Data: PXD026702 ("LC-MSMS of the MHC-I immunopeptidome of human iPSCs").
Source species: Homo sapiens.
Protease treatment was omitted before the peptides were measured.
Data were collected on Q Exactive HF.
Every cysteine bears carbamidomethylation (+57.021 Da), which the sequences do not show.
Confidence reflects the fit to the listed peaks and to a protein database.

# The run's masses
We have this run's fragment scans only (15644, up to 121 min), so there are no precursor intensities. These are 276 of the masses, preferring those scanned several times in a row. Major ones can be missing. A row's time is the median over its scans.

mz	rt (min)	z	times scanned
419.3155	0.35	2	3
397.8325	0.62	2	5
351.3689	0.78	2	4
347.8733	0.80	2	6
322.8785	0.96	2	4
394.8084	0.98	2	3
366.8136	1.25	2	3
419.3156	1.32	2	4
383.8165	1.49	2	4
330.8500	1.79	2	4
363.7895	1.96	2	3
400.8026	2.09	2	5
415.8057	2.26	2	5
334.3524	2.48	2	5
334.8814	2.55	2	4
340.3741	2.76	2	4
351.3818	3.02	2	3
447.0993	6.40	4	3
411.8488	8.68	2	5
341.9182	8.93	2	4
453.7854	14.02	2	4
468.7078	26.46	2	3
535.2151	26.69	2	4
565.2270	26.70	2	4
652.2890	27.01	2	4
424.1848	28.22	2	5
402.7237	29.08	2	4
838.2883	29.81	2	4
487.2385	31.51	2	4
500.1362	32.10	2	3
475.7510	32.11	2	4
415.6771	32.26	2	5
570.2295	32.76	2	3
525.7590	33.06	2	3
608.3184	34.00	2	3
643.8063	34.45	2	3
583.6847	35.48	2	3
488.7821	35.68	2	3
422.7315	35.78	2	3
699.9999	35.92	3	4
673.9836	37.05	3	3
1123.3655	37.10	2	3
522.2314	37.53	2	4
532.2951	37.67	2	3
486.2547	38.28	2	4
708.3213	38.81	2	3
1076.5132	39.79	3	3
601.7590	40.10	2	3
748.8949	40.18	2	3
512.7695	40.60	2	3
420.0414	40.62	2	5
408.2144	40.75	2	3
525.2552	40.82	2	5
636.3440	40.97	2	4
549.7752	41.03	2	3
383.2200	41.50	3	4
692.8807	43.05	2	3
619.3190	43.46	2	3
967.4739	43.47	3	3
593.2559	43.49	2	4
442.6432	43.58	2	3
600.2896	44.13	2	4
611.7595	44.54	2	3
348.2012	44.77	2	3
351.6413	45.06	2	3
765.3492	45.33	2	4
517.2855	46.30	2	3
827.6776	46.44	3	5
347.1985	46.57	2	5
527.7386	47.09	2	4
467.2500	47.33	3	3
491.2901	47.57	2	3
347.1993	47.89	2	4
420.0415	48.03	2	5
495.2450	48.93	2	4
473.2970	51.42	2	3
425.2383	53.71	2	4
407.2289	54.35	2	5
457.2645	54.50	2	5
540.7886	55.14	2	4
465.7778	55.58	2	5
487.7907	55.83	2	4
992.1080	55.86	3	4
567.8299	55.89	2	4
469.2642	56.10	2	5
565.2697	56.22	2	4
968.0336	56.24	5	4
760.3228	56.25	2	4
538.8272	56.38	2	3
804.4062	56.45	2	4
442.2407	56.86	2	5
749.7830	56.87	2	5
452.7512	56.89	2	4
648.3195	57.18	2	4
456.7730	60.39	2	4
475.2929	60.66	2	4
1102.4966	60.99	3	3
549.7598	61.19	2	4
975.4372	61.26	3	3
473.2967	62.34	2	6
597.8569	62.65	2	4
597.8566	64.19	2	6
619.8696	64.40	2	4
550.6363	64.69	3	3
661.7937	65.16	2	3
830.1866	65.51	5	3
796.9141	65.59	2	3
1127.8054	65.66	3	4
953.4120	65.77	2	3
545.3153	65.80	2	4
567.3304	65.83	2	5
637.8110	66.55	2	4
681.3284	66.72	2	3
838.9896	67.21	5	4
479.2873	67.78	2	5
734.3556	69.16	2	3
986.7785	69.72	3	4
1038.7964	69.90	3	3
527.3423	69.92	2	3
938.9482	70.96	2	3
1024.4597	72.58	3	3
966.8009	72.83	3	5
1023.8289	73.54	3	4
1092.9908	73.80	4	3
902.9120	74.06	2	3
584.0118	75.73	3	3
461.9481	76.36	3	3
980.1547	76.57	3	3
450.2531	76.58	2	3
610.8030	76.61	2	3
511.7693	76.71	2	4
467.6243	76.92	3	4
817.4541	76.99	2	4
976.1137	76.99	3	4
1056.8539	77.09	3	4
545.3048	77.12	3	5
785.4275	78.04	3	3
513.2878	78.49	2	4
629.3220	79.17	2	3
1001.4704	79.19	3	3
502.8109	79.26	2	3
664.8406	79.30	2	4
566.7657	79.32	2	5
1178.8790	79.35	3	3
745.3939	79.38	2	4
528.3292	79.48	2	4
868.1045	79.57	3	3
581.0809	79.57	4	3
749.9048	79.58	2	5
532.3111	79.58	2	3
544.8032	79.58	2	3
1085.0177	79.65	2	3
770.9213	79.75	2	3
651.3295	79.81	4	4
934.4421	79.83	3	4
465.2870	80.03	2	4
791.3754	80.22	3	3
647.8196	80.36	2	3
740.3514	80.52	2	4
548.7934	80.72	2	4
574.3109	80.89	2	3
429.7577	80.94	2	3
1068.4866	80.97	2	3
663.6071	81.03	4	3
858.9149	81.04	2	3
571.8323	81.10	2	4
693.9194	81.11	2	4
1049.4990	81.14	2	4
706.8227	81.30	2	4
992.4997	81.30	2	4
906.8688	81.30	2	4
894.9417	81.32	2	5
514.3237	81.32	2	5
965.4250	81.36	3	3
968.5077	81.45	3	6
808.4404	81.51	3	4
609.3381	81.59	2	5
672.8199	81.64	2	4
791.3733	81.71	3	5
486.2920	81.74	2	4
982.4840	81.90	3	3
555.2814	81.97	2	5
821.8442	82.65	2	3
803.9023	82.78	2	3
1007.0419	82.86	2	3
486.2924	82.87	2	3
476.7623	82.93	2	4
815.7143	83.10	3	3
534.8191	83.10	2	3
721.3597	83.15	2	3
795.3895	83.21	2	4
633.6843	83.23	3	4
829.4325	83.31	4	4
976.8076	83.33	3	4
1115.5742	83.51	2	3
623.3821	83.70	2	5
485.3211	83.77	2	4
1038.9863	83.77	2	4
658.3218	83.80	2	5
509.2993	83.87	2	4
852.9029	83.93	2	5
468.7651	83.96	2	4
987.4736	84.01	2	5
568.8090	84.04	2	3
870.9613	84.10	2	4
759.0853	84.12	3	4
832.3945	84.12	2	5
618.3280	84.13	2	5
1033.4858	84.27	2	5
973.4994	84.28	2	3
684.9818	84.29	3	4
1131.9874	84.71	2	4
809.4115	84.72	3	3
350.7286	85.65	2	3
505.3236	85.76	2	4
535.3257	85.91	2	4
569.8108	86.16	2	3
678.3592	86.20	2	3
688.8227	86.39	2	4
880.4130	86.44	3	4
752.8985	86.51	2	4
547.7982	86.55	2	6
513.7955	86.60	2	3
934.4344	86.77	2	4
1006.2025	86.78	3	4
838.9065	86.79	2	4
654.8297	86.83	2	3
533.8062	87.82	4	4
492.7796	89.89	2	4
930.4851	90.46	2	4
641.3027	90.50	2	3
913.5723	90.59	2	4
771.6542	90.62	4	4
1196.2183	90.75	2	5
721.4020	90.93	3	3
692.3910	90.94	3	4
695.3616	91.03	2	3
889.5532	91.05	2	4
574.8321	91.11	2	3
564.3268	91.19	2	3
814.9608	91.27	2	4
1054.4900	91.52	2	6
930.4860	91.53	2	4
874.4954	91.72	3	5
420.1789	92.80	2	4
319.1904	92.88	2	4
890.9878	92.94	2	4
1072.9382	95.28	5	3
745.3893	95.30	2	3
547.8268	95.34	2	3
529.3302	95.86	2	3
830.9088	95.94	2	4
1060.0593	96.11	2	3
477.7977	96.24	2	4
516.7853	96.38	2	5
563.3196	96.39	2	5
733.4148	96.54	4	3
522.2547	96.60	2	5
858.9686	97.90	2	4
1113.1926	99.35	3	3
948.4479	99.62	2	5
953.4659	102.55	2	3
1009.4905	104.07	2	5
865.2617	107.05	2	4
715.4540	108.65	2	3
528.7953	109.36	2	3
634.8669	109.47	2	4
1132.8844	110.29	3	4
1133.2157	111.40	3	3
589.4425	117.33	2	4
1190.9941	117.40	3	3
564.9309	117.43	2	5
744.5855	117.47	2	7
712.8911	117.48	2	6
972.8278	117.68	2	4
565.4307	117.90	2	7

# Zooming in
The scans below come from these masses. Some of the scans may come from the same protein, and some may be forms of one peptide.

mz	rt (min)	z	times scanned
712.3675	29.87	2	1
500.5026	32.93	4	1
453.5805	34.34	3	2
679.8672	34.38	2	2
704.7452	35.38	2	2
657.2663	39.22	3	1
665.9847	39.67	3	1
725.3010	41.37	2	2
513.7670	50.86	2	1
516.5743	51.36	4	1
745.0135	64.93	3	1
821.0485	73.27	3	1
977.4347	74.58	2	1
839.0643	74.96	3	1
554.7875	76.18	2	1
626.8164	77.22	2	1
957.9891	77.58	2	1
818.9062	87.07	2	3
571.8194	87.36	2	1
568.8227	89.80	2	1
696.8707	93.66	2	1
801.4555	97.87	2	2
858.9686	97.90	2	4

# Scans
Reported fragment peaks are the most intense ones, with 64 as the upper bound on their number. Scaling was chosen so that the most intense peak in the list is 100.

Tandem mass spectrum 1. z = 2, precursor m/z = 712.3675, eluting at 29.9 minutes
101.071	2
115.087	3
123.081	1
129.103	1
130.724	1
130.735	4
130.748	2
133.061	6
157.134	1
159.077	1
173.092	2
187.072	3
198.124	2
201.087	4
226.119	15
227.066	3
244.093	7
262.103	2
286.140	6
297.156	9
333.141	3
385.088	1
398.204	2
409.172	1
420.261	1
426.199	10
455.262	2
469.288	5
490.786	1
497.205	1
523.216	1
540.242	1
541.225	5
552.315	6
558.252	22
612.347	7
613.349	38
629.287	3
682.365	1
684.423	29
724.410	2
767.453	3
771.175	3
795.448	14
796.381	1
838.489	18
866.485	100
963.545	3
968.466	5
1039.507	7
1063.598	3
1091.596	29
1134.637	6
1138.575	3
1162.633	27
Explained peaks:
133.061  y1 +N
262.103  y2 +E
333.141  y3 +A
558.252  y5 +PQ
629.287  y6 +A
469.288  b4
724.410  b7 +PSA
795.448  b8 +A
866.485  b9 +A
963.545  b10 +P
1091.596  b11 +Q
1162.633  b12 +A
244.093  y2-H2O
540.242  y5-H2O
541.225  y5-NH3
157.134  a2
767.453  a8
838.489  a9
1063.598  a11
1134.637  a12
159.077  int SA
173.092  int AE-CO
198.124  int PQ-CO
201.087  int AE
226.119  int PQ
297.156  int APQ
398.204  int PSAAA
426.199  int PQAE
101.071  Q immonium
Ranked matches:
1. ALQRPSAAAPQAEN - very high
Protein: Spliceosome associated factor 3, U4/U6 recycling protein (SART3, Q15020)

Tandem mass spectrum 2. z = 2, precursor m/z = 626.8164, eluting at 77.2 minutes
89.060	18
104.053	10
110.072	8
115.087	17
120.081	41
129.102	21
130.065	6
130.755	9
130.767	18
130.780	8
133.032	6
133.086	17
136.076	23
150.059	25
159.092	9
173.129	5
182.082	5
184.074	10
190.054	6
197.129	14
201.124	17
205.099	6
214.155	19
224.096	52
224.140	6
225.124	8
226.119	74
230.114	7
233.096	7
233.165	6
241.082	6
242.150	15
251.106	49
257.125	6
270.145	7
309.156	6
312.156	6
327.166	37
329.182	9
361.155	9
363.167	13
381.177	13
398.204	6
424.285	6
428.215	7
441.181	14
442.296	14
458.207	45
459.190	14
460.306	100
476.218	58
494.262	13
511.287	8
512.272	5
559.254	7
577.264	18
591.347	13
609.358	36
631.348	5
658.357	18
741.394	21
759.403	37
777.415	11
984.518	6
Explained peaks:
150.059  y1 +M
251.106  y2 +T
476.218  y4 +PQ
577.264  y5 +T
242.150  b2 +QL
329.182  b3 +S
777.415  b7
233.096  y2-H2O
361.155  y3-H2O
458.207  y4-H2O
459.190  y4-NH3
559.254  y5-H2O
224.140  b2-H2O
225.124  b2-NH3
312.156  b3-NH3
398.204  b4-H2O
511.287  b5-H2O
512.272  b5-NH3
658.357  b6-H2O
759.403  b7-H2O
984.518  b9-H2O
214.155  a2
309.156  int TPQ-H2O
327.166  int TPQ
428.215  int TPQT
104.053  M immonium
120.081  F immonium
Ranked matches:
1. QLSSLFTPQTM - very high
Protein: Probable RNA-binding protein 23 (RBM23, Q86U06)

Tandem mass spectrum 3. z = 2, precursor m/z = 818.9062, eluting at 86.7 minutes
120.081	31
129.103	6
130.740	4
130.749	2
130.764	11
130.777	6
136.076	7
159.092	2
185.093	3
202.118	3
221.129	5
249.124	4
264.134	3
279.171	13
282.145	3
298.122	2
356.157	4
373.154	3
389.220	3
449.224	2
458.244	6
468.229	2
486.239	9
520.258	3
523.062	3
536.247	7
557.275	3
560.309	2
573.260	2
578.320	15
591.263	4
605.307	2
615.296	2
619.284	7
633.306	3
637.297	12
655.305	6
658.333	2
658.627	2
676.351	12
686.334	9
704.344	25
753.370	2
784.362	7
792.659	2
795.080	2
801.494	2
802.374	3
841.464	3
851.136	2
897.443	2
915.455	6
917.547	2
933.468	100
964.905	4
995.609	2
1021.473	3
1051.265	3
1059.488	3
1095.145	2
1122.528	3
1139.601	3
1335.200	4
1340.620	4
Explained peaks:
279.171  y2 +FL
578.320  y5 +PTT
933.468  y10
591.263  b6
704.344  b7 +L
1059.488  b12
560.309  y5-H2O
686.334  b7-H2O
1340.620  b15-H2O
676.351  a7
185.093  int PS
221.129  int TF-CO
249.124  int TF
356.157  int PGGGS
373.154  int PSMG
486.239  int PSMGL
120.081  F immonium
Ranked matches:
1. FAPSMGLPGGGSPTTFL - high
Protein: mRNA decay activator protein ZFP36L1 (ZFP36L1, Q07352)

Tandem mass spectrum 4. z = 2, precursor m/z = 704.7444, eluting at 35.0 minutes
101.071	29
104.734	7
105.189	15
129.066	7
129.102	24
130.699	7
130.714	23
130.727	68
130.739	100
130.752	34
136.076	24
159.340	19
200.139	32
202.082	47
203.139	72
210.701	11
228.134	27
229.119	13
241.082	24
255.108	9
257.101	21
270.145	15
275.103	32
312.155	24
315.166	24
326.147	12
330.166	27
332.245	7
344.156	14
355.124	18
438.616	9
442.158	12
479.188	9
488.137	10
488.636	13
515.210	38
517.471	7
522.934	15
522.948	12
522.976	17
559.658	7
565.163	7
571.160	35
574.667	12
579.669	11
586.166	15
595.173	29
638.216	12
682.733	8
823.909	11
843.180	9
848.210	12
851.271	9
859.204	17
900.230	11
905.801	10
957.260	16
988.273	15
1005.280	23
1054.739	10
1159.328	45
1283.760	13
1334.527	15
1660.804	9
Explained peaks: nothing assigned
Ranked matches: unidentified

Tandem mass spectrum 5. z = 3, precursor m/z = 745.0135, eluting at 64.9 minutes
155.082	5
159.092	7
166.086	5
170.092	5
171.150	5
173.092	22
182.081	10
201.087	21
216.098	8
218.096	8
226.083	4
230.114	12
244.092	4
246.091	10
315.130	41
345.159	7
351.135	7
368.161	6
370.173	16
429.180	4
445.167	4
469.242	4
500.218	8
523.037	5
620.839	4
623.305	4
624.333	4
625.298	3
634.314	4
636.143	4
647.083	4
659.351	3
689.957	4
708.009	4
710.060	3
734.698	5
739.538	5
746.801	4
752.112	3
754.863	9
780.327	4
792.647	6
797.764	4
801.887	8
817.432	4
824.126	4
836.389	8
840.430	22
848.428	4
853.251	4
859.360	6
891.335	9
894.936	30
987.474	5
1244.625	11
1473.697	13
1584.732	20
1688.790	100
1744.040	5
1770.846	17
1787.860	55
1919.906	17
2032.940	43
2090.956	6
Explained peaks:
182.081  y1 +Y
368.161  y2 +W
625.298  y4 +KE
840.430  y6 +SK
1244.625  y10
1473.697  y12 +ND
1688.790  y14 +SQ
1787.860  y15 +V
2032.940  y17 +NM
201.087  b2 +AE
315.130  b3 +N
1584.732  y13-NH3
836.389  y14-NH3++
1770.846  y15-NH3
173.092  a2
216.098  int SQ
218.096  int NM-CO
226.083  int EN-H2O
244.092  int EN
246.091  int NM
345.159  int NMV
445.167  int SQND
159.092  W immonium
Ranked matches:
1. AENMVSQNDGSFISKKEWY - very high
Protein: Nectin-1 (NECTIN1, Q15223)

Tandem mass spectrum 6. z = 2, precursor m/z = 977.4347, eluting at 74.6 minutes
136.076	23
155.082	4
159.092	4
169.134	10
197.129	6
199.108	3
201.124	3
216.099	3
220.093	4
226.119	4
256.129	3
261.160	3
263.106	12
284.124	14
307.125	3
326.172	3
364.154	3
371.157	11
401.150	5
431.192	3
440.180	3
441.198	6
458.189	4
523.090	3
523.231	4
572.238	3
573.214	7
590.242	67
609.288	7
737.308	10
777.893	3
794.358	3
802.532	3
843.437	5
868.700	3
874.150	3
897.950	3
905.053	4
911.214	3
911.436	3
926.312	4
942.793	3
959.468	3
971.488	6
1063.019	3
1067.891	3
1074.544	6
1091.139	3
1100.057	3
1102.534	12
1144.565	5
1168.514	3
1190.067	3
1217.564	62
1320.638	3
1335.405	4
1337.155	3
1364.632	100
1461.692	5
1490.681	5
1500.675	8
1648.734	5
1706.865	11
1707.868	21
Explained peaks:
220.093  y2 +SN
307.125  y3 +S
590.242  y6 +PGE
737.308  y7 +F
197.129  b2 +PV
326.172  b3 +E
441.198  b4 +D
843.437  b7 +VFR
971.488  b8 +Q
1102.534  b9 +M
1217.564  b10 +D
609.288  b10++
1364.632  b11 +F
1461.692  b12 +P
572.238  y6-H2O
573.214  y6-NH3
169.134  a2
1074.544  a9
155.082  int PG
284.124  int PGE
371.157  int PGES
431.192  int FPGE
458.189  int PGESS
Ranked matches:
1. PVEDVFRQMDFPGESSN - very high
Protein: Zinc finger protein 638 (ZNF638, Q14966)

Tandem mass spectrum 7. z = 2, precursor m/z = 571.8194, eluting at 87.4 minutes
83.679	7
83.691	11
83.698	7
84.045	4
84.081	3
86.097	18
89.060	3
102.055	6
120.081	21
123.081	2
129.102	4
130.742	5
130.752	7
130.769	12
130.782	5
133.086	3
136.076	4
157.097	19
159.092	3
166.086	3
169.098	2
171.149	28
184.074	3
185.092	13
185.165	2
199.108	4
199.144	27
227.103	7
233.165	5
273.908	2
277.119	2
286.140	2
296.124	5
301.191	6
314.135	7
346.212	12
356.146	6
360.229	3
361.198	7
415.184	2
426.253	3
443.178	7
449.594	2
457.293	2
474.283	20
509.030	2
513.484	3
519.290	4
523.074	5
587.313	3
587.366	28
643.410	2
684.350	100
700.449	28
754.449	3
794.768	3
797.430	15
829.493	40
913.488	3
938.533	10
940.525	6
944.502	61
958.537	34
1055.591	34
Explained peaks:
361.198  y2 +RW
474.283  y3 +L
587.366  y4 +L
700.449  y5 +L
829.493  y6 +E
958.537  y7 +E
1055.591  y8 +P
185.092  b2 +SP
314.135  b3 +E
443.178  b4 +E
938.533  b8
940.525  y7-H2O
519.290  y8-H2O++
296.124  b3-H2O
157.097  a2
286.140  a3
415.184  a4
199.108  int PE-CO
227.103  int PE
356.146  int PEE
84.045  E-H2O immonium
86.097  L/I immonium
102.055  E immonium
159.092  W immonium
Ranked matches:
1. SPEELLLRW - high
Protein: Plastin-1 (PLS1, Q14651) (or a close relative)

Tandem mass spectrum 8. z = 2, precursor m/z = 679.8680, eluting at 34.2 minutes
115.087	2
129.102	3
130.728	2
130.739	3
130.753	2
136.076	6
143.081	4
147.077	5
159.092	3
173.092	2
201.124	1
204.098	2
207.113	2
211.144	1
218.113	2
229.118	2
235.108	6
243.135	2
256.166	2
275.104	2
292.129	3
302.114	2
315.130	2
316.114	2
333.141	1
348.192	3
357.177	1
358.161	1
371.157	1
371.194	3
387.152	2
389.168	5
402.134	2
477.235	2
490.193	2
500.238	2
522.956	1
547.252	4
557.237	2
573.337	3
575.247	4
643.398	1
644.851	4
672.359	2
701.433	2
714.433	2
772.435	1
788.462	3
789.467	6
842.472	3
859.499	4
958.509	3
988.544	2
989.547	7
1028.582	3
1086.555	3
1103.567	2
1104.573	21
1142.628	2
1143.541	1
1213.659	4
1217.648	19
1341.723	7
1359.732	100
Explained peaks:
147.077  y1 +Q
218.113  y2 +A
573.337  y5 +KLN
701.433  y6 +K
788.462  y7 +S
859.499  y8 +A
988.544  y9 +E
1103.567  y10 +D
143.081  b2 +AA
256.166  b3 +I
371.194  b4 +D
500.238  b5 +E
315.130  y3-NH3
842.472  y8-NH3
1086.555  y10-NH3
115.087  a2
Ranked matches:
1. AAIDEASKKLNAQ - high
Protein: Apolipoprotein A-I (APOA1, P15497, Bos taurus), a common contaminant

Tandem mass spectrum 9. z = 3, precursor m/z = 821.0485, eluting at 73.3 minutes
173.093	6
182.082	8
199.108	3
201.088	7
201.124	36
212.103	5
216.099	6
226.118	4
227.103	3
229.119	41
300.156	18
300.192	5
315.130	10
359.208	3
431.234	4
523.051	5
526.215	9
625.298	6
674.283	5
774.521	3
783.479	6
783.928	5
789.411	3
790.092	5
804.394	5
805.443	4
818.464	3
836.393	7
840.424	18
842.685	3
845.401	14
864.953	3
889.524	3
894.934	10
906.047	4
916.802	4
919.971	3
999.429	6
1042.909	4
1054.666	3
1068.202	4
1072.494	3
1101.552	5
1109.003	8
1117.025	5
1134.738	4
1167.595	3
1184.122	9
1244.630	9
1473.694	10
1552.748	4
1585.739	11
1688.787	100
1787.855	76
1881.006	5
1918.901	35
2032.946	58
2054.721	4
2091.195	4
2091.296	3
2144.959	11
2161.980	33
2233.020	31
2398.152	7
Against scan 5, this peptide measures about 228.11 Da heavier. Recurring here: scan 5's y1, y4, y6, y10, y12, y14, y15 and y17.
Explained peaks:
182.082  y1 +Y
625.298  y4 +KEW
840.424  y6 +SK
1244.630  y10
1473.694  y12 +ND
1688.787  y14 +SQ
1787.855  y15 +V
1918.901  y16 +M
2032.946  y17 +N
2161.980  y18 +E
2233.020  y19 +A
1117.025  y19++
229.119  b2 +DL
300.156  b3 +A
674.283  b6 +ENM
836.393  y14-NH3++
2144.959  y18-NH3
1072.494  y18-H2O++
526.215  b5-NH3
201.124  a2
173.093  int AE-CO
201.088  int AE
216.099  int SQ
315.130  int AEN
Ranked matches:
1. DLAENMVSQNDGSFISKKEWY - very high
Protein: Nectin-1 (NECTIN1, Q15223)

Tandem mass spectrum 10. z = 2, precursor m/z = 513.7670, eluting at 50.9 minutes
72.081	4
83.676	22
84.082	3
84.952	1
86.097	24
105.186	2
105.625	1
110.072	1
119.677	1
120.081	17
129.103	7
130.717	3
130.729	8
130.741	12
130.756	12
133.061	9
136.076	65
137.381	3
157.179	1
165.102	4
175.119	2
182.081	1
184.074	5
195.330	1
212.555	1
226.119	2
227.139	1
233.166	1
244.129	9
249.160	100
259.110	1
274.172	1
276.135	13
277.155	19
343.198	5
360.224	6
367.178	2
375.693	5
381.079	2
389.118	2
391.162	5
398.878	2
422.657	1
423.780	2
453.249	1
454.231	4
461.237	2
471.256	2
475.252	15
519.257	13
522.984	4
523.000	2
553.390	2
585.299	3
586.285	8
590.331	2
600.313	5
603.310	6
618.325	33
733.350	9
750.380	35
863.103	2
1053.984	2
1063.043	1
Explained peaks:
133.061  y1 +N
360.224  y3 +KV
475.252  y4 +D
603.310  y5 +Q
750.380  y6 +F
375.693  y6++
277.155  b2 +YI
343.198  y3-NH3
585.299  y5-H2O
586.285  y5-NH3
733.350  y6-NH3
367.178  y6-NH3++
249.160  a2
244.129  int DK
276.135  int FQ
391.162  int FQD
471.256  int QDKV
519.257  int FQDK
72.081  V immonium
84.082  K-NH3 immonium
86.097  L/I immonium
120.081  F immonium
136.076  Y immonium
Ranked matches:
1. YIFQDKVN - very high
Protein: Serine/threonine-protein phosphatase 2A 55 kDa regulatory subunit B alpha isoform (PPP2R2A, P63151) (or a close relative)

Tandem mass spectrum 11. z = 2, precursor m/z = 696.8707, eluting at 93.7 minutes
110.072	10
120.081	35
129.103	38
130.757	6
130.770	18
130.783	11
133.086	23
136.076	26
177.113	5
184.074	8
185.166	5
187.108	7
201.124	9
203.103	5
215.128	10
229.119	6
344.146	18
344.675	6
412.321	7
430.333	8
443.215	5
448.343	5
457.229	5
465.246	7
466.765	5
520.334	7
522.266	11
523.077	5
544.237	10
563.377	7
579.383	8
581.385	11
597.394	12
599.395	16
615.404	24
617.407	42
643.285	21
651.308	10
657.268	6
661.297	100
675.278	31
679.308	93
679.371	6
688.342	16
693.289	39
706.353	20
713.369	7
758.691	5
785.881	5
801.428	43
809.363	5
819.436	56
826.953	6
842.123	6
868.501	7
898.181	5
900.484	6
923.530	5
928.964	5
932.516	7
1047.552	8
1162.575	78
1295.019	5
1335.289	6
Explained peaks:
465.246  b4
522.266  b5 +G
706.353  b7 +PS
819.436  b8 +I
932.516  b9 +L
466.765  b9++
1047.552  b10 +D
1162.575  b11 +D
443.215  y4-H2O
688.342  b7-H2O
344.675  b7-H2O++
801.428  b8-H2O
344.146  int LDD
457.229  int ILDD
110.072  H immonium
Ranked matches:
1. HVDLGPSILDDVL - very high
Protein: Cdc42 effector protein 2 (CDC42EP2, O14613)

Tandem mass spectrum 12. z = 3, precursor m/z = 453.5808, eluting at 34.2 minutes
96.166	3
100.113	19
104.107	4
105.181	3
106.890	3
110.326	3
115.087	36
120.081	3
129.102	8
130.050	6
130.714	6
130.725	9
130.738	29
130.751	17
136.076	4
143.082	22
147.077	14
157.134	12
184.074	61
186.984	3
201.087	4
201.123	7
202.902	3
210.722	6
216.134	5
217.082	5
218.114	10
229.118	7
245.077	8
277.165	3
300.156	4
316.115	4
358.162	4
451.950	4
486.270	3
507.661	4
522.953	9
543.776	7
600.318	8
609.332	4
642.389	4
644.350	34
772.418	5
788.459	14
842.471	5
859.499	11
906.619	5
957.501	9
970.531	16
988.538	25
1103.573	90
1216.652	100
Same neutral mass as scan 8, in a different charge state and at about the same time. Recurring here: scan 8's b2, y1, y2, y7, y8, y9 and y10.
Explained peaks:
147.077  y1 +Q
218.114  y2 +A
788.459  y7
859.499  y8 +A
988.538  y9 +E
1103.573  y10 +D
1216.652  y11 +I
644.350  y12++ +A
143.082  b2 +AA
130.050  y1-NH3
201.087  y2-NH3
842.471  y8-NH3
970.531  y9-H2O
543.776  y10-NH3++
600.318  y11-NH3++
115.087  a2
201.123  int ID-CO
216.134  int SK
217.082  int DE-CO
229.118  int ID
245.077  int DE
300.156  int AID
316.115  int DEA
358.162  int IDE
Ranked matches:
1. AAIDEASKKLNAQ - very high
Protein: Apolipoprotein A-I (APOA1, P15497, Bos taurus), a common contaminant

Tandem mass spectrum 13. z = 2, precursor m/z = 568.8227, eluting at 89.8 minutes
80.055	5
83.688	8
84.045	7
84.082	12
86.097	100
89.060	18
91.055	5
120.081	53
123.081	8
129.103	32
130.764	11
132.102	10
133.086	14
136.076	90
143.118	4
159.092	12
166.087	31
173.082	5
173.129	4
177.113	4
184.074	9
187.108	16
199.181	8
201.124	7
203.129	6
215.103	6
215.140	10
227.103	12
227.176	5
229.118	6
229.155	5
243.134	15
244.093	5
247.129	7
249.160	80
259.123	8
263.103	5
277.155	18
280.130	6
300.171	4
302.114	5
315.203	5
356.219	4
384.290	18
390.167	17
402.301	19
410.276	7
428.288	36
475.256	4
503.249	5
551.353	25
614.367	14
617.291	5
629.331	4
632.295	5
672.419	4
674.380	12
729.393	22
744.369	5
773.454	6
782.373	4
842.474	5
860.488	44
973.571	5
Explained peaks:
132.102  y1 +L
247.129  y2 +D
674.380  y5 +KIW
773.454  y6 +V
860.488  y7 +S
973.571  y8 +L
277.155  b2 +YL
229.118  y2-H2O
842.474  y7-H2O
249.160  a2
173.129  int LS-CO
187.108  int SV
201.124  int LS
300.171  int IW
302.114  int WD
315.203  int SVK
428.288  int LSVK
84.082  K-NH3 immonium
86.097  L/I immonium
136.076  Y immonium
159.092  W immonium
Ranked matches:
1. YLSVKIWDL - very high
Protein: Serine/threonine-protein phosphatase 2A 55 kDa regulatory subunit B alpha isoform (PPP2R2A, P63151)

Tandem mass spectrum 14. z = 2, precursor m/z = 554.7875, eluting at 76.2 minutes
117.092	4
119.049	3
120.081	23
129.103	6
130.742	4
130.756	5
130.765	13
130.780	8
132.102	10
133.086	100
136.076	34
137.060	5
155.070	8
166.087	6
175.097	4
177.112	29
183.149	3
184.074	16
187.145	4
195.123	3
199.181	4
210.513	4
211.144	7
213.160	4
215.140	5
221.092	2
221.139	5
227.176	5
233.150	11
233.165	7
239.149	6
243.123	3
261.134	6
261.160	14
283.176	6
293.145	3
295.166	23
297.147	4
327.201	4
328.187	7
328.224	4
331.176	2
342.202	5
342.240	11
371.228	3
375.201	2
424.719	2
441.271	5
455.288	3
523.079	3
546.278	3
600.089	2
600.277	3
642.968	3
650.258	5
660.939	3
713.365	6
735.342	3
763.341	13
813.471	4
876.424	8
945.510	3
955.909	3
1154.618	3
Explained peaks:
132.102  y1 +L
233.150  y2 +T
945.510  y8
221.092  b2 +YG
650.258  b5 +YEH
763.341  b6 +I
876.424  b7 +L
215.140  y2-H2O
328.224  y3-H2O
735.342  a6
546.278  p-NH3++
136.076  Y immonium
Ranked matches:
1. YGYEHILTL - high
Protein: Vacuolar protein sorting-associated protein 33A (VPS33A, Q96AX1)

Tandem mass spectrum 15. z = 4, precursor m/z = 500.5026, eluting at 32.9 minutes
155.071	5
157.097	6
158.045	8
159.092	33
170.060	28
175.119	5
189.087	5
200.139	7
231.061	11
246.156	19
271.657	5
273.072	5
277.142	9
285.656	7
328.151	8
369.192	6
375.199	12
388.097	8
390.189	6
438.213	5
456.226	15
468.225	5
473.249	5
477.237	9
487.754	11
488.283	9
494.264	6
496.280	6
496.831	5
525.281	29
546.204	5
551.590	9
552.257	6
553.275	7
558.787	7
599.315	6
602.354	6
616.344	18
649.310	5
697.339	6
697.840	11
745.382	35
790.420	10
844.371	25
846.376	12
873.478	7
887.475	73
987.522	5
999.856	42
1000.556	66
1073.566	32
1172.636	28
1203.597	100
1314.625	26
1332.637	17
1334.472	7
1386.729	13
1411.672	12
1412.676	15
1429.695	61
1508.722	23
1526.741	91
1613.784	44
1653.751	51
Explained peaks:
175.119  y1 +R
246.156  y2 +A
375.199  y3 +E
488.283  y4 +L
616.344  y5 +Q
745.382  y6 +E
873.478  y7 +K
987.522  y8 +N
494.264  y8++
558.787  y9++ +E
1203.597  y10 +S
1332.637  y11 +E
1429.695  y12 +P
477.237  y12+++
1526.741  y13 +P
1613.784  y14 +S
473.249  b4
285.656  b5++ +P
599.315  y5-NH3
1314.625  y11-H2O
1411.672  y12-H2O
1412.676  y12-NH3
1508.722  y13-H2O
369.192  b3-NH3
456.226  b4-NH3
553.275  b5-NH3
277.142  b5-NH3++
390.189  b7-NH3++
200.139  int AK
159.092  W immonium
Ranked matches:
1. WAKSPPESENKEQLEAR - very high
Protein: Squalene monooxygenase (SQLE, Q14534)

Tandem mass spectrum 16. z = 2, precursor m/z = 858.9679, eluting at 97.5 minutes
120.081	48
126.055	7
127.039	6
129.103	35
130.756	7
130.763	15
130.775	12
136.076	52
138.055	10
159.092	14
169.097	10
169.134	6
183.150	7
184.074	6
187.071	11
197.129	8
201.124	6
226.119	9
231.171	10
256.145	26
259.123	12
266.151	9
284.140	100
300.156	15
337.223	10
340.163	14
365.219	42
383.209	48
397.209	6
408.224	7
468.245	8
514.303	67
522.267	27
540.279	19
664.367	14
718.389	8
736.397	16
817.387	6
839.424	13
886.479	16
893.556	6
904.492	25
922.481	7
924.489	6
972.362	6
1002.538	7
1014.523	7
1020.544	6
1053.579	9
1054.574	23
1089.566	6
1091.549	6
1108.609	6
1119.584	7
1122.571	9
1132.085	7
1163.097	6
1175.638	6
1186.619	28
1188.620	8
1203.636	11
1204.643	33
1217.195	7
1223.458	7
Explained peaks:
231.171  y2 +VL
514.303  y4 +PW
1053.579  y10
187.071  b2 +DA
300.156  b3 +L
397.209  b4 +P
468.245  b5 +A
664.367  b7 +PV
1203.636  b13
1186.619  b13-NH3
1175.638  a13
159.092  W immonium
Ranked matches:
1. DALPAPVPGANSIPWVL - high
Protein: Sal-like protein 4 (SALL4, Q9UJQ4)

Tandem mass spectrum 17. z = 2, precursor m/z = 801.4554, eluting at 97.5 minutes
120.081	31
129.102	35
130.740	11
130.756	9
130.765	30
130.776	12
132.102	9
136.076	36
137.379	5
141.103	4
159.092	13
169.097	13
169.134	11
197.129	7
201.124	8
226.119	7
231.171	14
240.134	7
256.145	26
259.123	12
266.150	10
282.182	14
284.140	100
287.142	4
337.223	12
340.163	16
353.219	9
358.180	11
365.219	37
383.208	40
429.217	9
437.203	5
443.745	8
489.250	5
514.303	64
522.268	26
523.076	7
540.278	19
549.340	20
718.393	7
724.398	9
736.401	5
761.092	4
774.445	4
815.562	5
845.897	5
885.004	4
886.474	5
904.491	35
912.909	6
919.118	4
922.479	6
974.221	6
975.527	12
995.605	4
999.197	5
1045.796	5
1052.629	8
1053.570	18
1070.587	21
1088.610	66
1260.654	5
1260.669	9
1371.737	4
Relative to scan 16, this peptide measures about 115.02 Da lighter. Recurring here: that scan's y2, y4 and y10. Shifted by that mass: that scan's b4 to 282.182 (b3 here), b5 to 353.219 (b4 here), b7 to 549.340 (b6 here), b13 to 1088.610 (b12 here).
Explained peaks:
132.102  y1 +L
231.171  y2 +V
514.303  y4 +PW
1053.570  y10
282.182  b3 +ALP
353.219  b4 +A
549.340  b6 +PV
774.445  b9 +PGA
975.527  b11 +NS
1088.610  b12 +I
1371.737  b14 +PW
226.119  int PGA
266.150  int PAP
340.163  int PGAN
365.219  int PAPV
383.208  int PWV
540.278  int PGANSI
159.092  W immonium
Ranked matches:
1. ALPAPVPGANSIPWVL - very high
Protein: Sal-like protein 4 (SALL4, Q9UJQ4)

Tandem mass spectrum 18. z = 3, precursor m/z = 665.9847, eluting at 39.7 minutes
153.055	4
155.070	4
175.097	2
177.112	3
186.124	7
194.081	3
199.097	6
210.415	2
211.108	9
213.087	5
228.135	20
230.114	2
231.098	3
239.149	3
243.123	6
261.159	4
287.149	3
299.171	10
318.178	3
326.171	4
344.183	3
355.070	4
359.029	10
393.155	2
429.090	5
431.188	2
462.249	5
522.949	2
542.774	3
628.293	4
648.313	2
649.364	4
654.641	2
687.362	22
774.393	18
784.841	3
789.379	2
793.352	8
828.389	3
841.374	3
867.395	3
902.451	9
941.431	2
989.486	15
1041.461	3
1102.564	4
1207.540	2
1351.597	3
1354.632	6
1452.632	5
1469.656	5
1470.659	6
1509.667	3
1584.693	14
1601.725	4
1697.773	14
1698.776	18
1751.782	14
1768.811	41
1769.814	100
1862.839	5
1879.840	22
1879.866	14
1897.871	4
Explained peaks:
261.159  y2 +KN
318.178  y3 +G
1354.632  y14
1469.656  y15 +D
1584.693  y16 +D
1697.773  y17 +L
1768.811  y18 +A
228.135  b2 +VQ
299.171  b3 +A
1452.632  y15-NH3
1751.782  y18-NH3
1879.840  y19-NH3
211.108  b2-NH3
1470.659  y15 iso1
1698.776  y17 iso1
Ranked matches:
1. VQALDDTERGSGGFGSTGKN - high
Protein: Deoxyuridine 5'-triphosphate nucleotidohydrolase, mitochondrial (DUT, P33316)

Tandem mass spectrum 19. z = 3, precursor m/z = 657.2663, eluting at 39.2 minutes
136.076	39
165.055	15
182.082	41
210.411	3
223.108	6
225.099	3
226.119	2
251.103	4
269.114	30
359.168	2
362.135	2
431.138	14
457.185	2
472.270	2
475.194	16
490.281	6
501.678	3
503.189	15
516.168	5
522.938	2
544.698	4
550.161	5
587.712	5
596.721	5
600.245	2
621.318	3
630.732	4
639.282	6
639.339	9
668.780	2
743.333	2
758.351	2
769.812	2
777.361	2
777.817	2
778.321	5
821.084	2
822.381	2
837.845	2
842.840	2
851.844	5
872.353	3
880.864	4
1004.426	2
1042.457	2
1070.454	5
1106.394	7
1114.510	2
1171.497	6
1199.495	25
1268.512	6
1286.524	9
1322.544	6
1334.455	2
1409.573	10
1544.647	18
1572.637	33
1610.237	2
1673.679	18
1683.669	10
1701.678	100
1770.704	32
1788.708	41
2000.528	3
Explained peaks:
182.082  y1 +Y
269.114  y2 +S
251.103  b2 +YS
503.189  b4 +DH
600.245  b5 +P
1322.544  b12
1409.573  b13 +S
1572.637  b14 +Y
1701.678  b15 +E
1788.708  b16 +S
777.817  b14-H2O++
1683.669  b15-H2O
1770.704  b16-H2O
223.108  a2
475.194  a4
1544.647  a14
1673.679  a15
359.168  int RDS
136.076  Y immonium
Ranked matches:
1. YSDHPSGGSYRDSYESY - very high
Protein: RNA-binding motif protein, X chromosome (RBMX, P38159) (or a close relative)

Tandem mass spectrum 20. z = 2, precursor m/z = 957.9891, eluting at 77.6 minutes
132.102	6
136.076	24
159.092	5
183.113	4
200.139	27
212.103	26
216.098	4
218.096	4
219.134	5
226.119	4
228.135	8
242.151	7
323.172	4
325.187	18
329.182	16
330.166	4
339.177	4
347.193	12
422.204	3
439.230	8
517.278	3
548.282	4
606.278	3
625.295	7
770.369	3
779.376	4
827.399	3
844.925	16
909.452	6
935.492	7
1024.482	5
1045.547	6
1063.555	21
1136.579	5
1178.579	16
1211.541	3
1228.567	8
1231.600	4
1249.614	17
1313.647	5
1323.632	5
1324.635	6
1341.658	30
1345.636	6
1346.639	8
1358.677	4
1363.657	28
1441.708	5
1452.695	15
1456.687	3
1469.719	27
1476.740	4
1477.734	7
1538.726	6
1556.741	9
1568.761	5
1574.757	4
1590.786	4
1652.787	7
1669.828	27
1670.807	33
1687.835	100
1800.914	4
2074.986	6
Explained peaks:
132.102  y1 +L
1590.786  y14
1687.835  y15 +P
228.135  b2 +VQ
325.187  b3 +P
1556.741  b14
1669.828  b15 +L
1670.807  y15-NH3
422.204  b4-H2O
1538.726  b14-H2O
770.369  b14-NH3++
1652.787  b15-NH3
200.139  a2
329.182  int LTN
Ranked matches:
1. VQPDSLTNNACVRTLNL - high
Protein: SUMO-specific isopeptidase USPL1 (USPL1, Q5W0Q7)

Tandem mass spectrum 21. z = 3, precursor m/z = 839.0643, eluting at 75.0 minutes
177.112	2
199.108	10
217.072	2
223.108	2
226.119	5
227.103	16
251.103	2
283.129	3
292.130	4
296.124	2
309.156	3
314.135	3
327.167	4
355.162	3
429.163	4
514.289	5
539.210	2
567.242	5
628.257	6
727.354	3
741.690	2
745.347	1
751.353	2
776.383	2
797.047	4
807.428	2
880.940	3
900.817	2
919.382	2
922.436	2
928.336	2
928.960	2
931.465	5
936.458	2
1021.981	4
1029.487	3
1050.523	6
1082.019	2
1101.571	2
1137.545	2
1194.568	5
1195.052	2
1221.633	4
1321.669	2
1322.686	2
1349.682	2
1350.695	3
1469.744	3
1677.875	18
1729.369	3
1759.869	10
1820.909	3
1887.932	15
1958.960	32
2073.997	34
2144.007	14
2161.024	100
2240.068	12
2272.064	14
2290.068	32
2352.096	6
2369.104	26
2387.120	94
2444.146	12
Explained peaks:
283.129  y2 +YT
922.436  y7
1050.523  y8 +K
1321.669  y11 +TGI
1759.869  y14 +YQF
1887.932  y15 +Q
1958.960  y16 +A
2073.997  y17 +D
2161.024  y18 +S
2290.068  y19 +E
2387.120  y20 +P
2444.146  y21 +G
226.119  b3 +AGP
355.162  b4 +E
628.257  b7 +SDA
919.382  b9 +QY
2144.007  y18-NH3
2272.064  y19-H2O
2369.104  y20-H2O
539.210  b6-H2O
327.167  a4
199.108  int PE-CO
223.108  int SY-CO
227.103  int PE
251.103  int SY
292.130  int QY
296.124  int PES-H2O
314.135  int PES
429.163  int PESD
Ranked matches:
1. AGPESDAQYQFTGIKKYFNSYT - very high
Protein: ATP synthase F(0) complex subunit k, mitochondrial (ATP5MK, Q96IX5)

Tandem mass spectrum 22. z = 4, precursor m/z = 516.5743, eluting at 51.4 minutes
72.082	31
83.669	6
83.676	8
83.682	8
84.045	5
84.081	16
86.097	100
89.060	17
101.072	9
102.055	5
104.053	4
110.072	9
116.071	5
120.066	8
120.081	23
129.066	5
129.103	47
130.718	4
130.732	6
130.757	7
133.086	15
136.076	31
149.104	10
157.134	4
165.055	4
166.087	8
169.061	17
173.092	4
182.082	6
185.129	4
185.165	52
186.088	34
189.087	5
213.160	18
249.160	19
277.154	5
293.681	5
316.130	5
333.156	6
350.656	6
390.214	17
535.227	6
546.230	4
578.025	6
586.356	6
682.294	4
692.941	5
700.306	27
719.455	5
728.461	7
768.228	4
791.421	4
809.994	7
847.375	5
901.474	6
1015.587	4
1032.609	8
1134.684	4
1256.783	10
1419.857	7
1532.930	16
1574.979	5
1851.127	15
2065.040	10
Explained peaks:
120.066  y1 +T
586.356  y6
293.681  y6++
1851.127  y16
213.160  b2 +IV
1574.979  b13
102.055  y1-H2O
173.092  y2-H2O
185.165  a2
72.082  V immonium
84.081  K-NH3 immonium
86.097  L/I immonium
120.081  F immonium
136.076  Y immonium
Ranked matches:
1. IVLYFKLRSKKTPAVKAT - low
Protein: ATP synthase F(0) complex subunit k, mitochondrial (ATP5MK, Q96IX5), if the peptide is right

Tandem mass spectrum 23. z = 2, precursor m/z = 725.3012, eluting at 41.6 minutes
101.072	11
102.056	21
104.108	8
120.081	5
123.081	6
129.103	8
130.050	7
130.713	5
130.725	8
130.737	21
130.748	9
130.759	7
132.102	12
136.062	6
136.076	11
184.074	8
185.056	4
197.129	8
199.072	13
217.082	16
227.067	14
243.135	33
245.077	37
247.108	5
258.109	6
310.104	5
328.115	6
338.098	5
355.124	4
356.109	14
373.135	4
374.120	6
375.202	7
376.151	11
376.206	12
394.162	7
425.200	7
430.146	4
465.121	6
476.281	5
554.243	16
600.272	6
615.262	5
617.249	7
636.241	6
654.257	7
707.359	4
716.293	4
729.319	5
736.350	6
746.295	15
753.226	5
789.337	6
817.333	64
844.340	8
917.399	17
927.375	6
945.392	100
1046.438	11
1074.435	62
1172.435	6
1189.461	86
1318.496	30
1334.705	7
Explained peaks:
132.102  y1 +L
130.050  b1 +(+42.01)-S
217.082  b2 +S
617.249  b5 +EDR
746.295  b6 +E
817.333  b7 +A
945.392  b8 +Q
1074.435  b9 +E
1189.461  b10 +D
1318.496  b11 +E
243.135  y2-H2O
615.262  y5-H2O
199.072  b2-H2O
328.115  b3-H2O
927.375  b8-H2O
1172.435  b10-NH3
102.056  a1
789.337  a7
917.399  a8
1046.438  a9
716.293  p-H2O++
227.067  int ED-H2O
245.077  int ED
258.109  int QE
355.124  int QED-H2O
356.109  int EDE-H2O
373.135  int QED
374.120  int EDE
101.072  Q immonium
Ranked matches:
1. (+42.01)-SSEDREAQEDEL - very high
Protein: E3 ubiquitin-protein ligase RNF14 (RNF14, Q9UBS8)

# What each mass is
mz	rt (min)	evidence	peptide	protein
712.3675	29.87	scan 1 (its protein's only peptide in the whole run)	ALQRPSAAAPQAEN	SART3 (rests on one peptide)
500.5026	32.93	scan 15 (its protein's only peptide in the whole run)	WAKSPPESENKEQLEAR	SQLE (rests on one peptide)
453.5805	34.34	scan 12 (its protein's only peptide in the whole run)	AAIDEASKKLNAQ	APOA1 of Bos taurus, a contaminant (rests on one peptide)
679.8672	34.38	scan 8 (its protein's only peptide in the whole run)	AAIDEASKKLNAQ	APOA1 of Bos taurus, a contaminant (rests on one peptide)
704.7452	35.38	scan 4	unlabelled	-
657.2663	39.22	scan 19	YSDHPSGGSYRDSYESY	RBMX (or a close relative)
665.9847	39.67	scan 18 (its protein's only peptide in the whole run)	VQALDDTERGSGGFGSTGKN	DUT (rests on one peptide)
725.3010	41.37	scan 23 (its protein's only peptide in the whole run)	(+42.01)-SSEDREAQEDEL	RNF14 (rests on one peptide)
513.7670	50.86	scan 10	YIFQDKVN	PPP2R2A (or a close relative)
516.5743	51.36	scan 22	IVLYFKLRSKKTPAVKAT (uncertain)	ATP5MK, if the peptide is right
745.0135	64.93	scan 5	AENMVSQNDGSFISKKEWY	NECTIN1
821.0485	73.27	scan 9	DLAENMVSQNDGSFISKKEWY	NECTIN1
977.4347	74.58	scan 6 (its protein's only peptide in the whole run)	PVEDVFRQMDFPGESSN	ZNF638 (rests on one peptide)
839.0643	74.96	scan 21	AGPESDAQYQFTGIKKYFNSYT	ATP5MK
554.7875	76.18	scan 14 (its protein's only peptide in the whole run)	YGYEHILTL	VPS33A (rests on one peptide)
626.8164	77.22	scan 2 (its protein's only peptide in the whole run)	QLSSLFTPQTM	RBM23 (rests on one peptide)
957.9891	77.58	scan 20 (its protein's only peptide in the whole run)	VQPDSLTNNACVRTLNL	USPL1 (rests on one peptide)
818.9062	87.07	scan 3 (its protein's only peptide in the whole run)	FAPSMGLPGGGSPTTFL	ZFP36L1 (rests on one peptide)
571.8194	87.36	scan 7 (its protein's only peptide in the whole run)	SPEELLLRW	PLS1 (or a close relative) (rests on one peptide)
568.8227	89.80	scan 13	YLSVKIWDL	PPP2R2A
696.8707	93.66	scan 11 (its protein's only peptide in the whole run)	HVDLGPSILDDVL	CDC42EP2 (rests on one peptide)
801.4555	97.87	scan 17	ALPAPVPGANSIPWVL	SALL4
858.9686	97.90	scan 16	DALPAPVPGANSIPWVL	SALL4

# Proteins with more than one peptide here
- Scans 5 and 9: 2 peptides of Nectin-1 (NECTIN1, Q15223). These scans cover residues 496-516 of its 517 residues.
- Scans 10 and 13: 2 peptides of Serine/threonine-protein phosphatase 2A 55 kDa regulatory subunit B alpha isoform (PPP2R2A, P63151). These scans cover residues 305-313 and 440-447 of its 447 residues. 1 of the peptides could also come from a close relative.
- Scans 16 and 17: 2 peptides of Sal-like protein 4 (SALL4, Q9UJQ4). These scans cover residues 199-215 of its 1053 residues.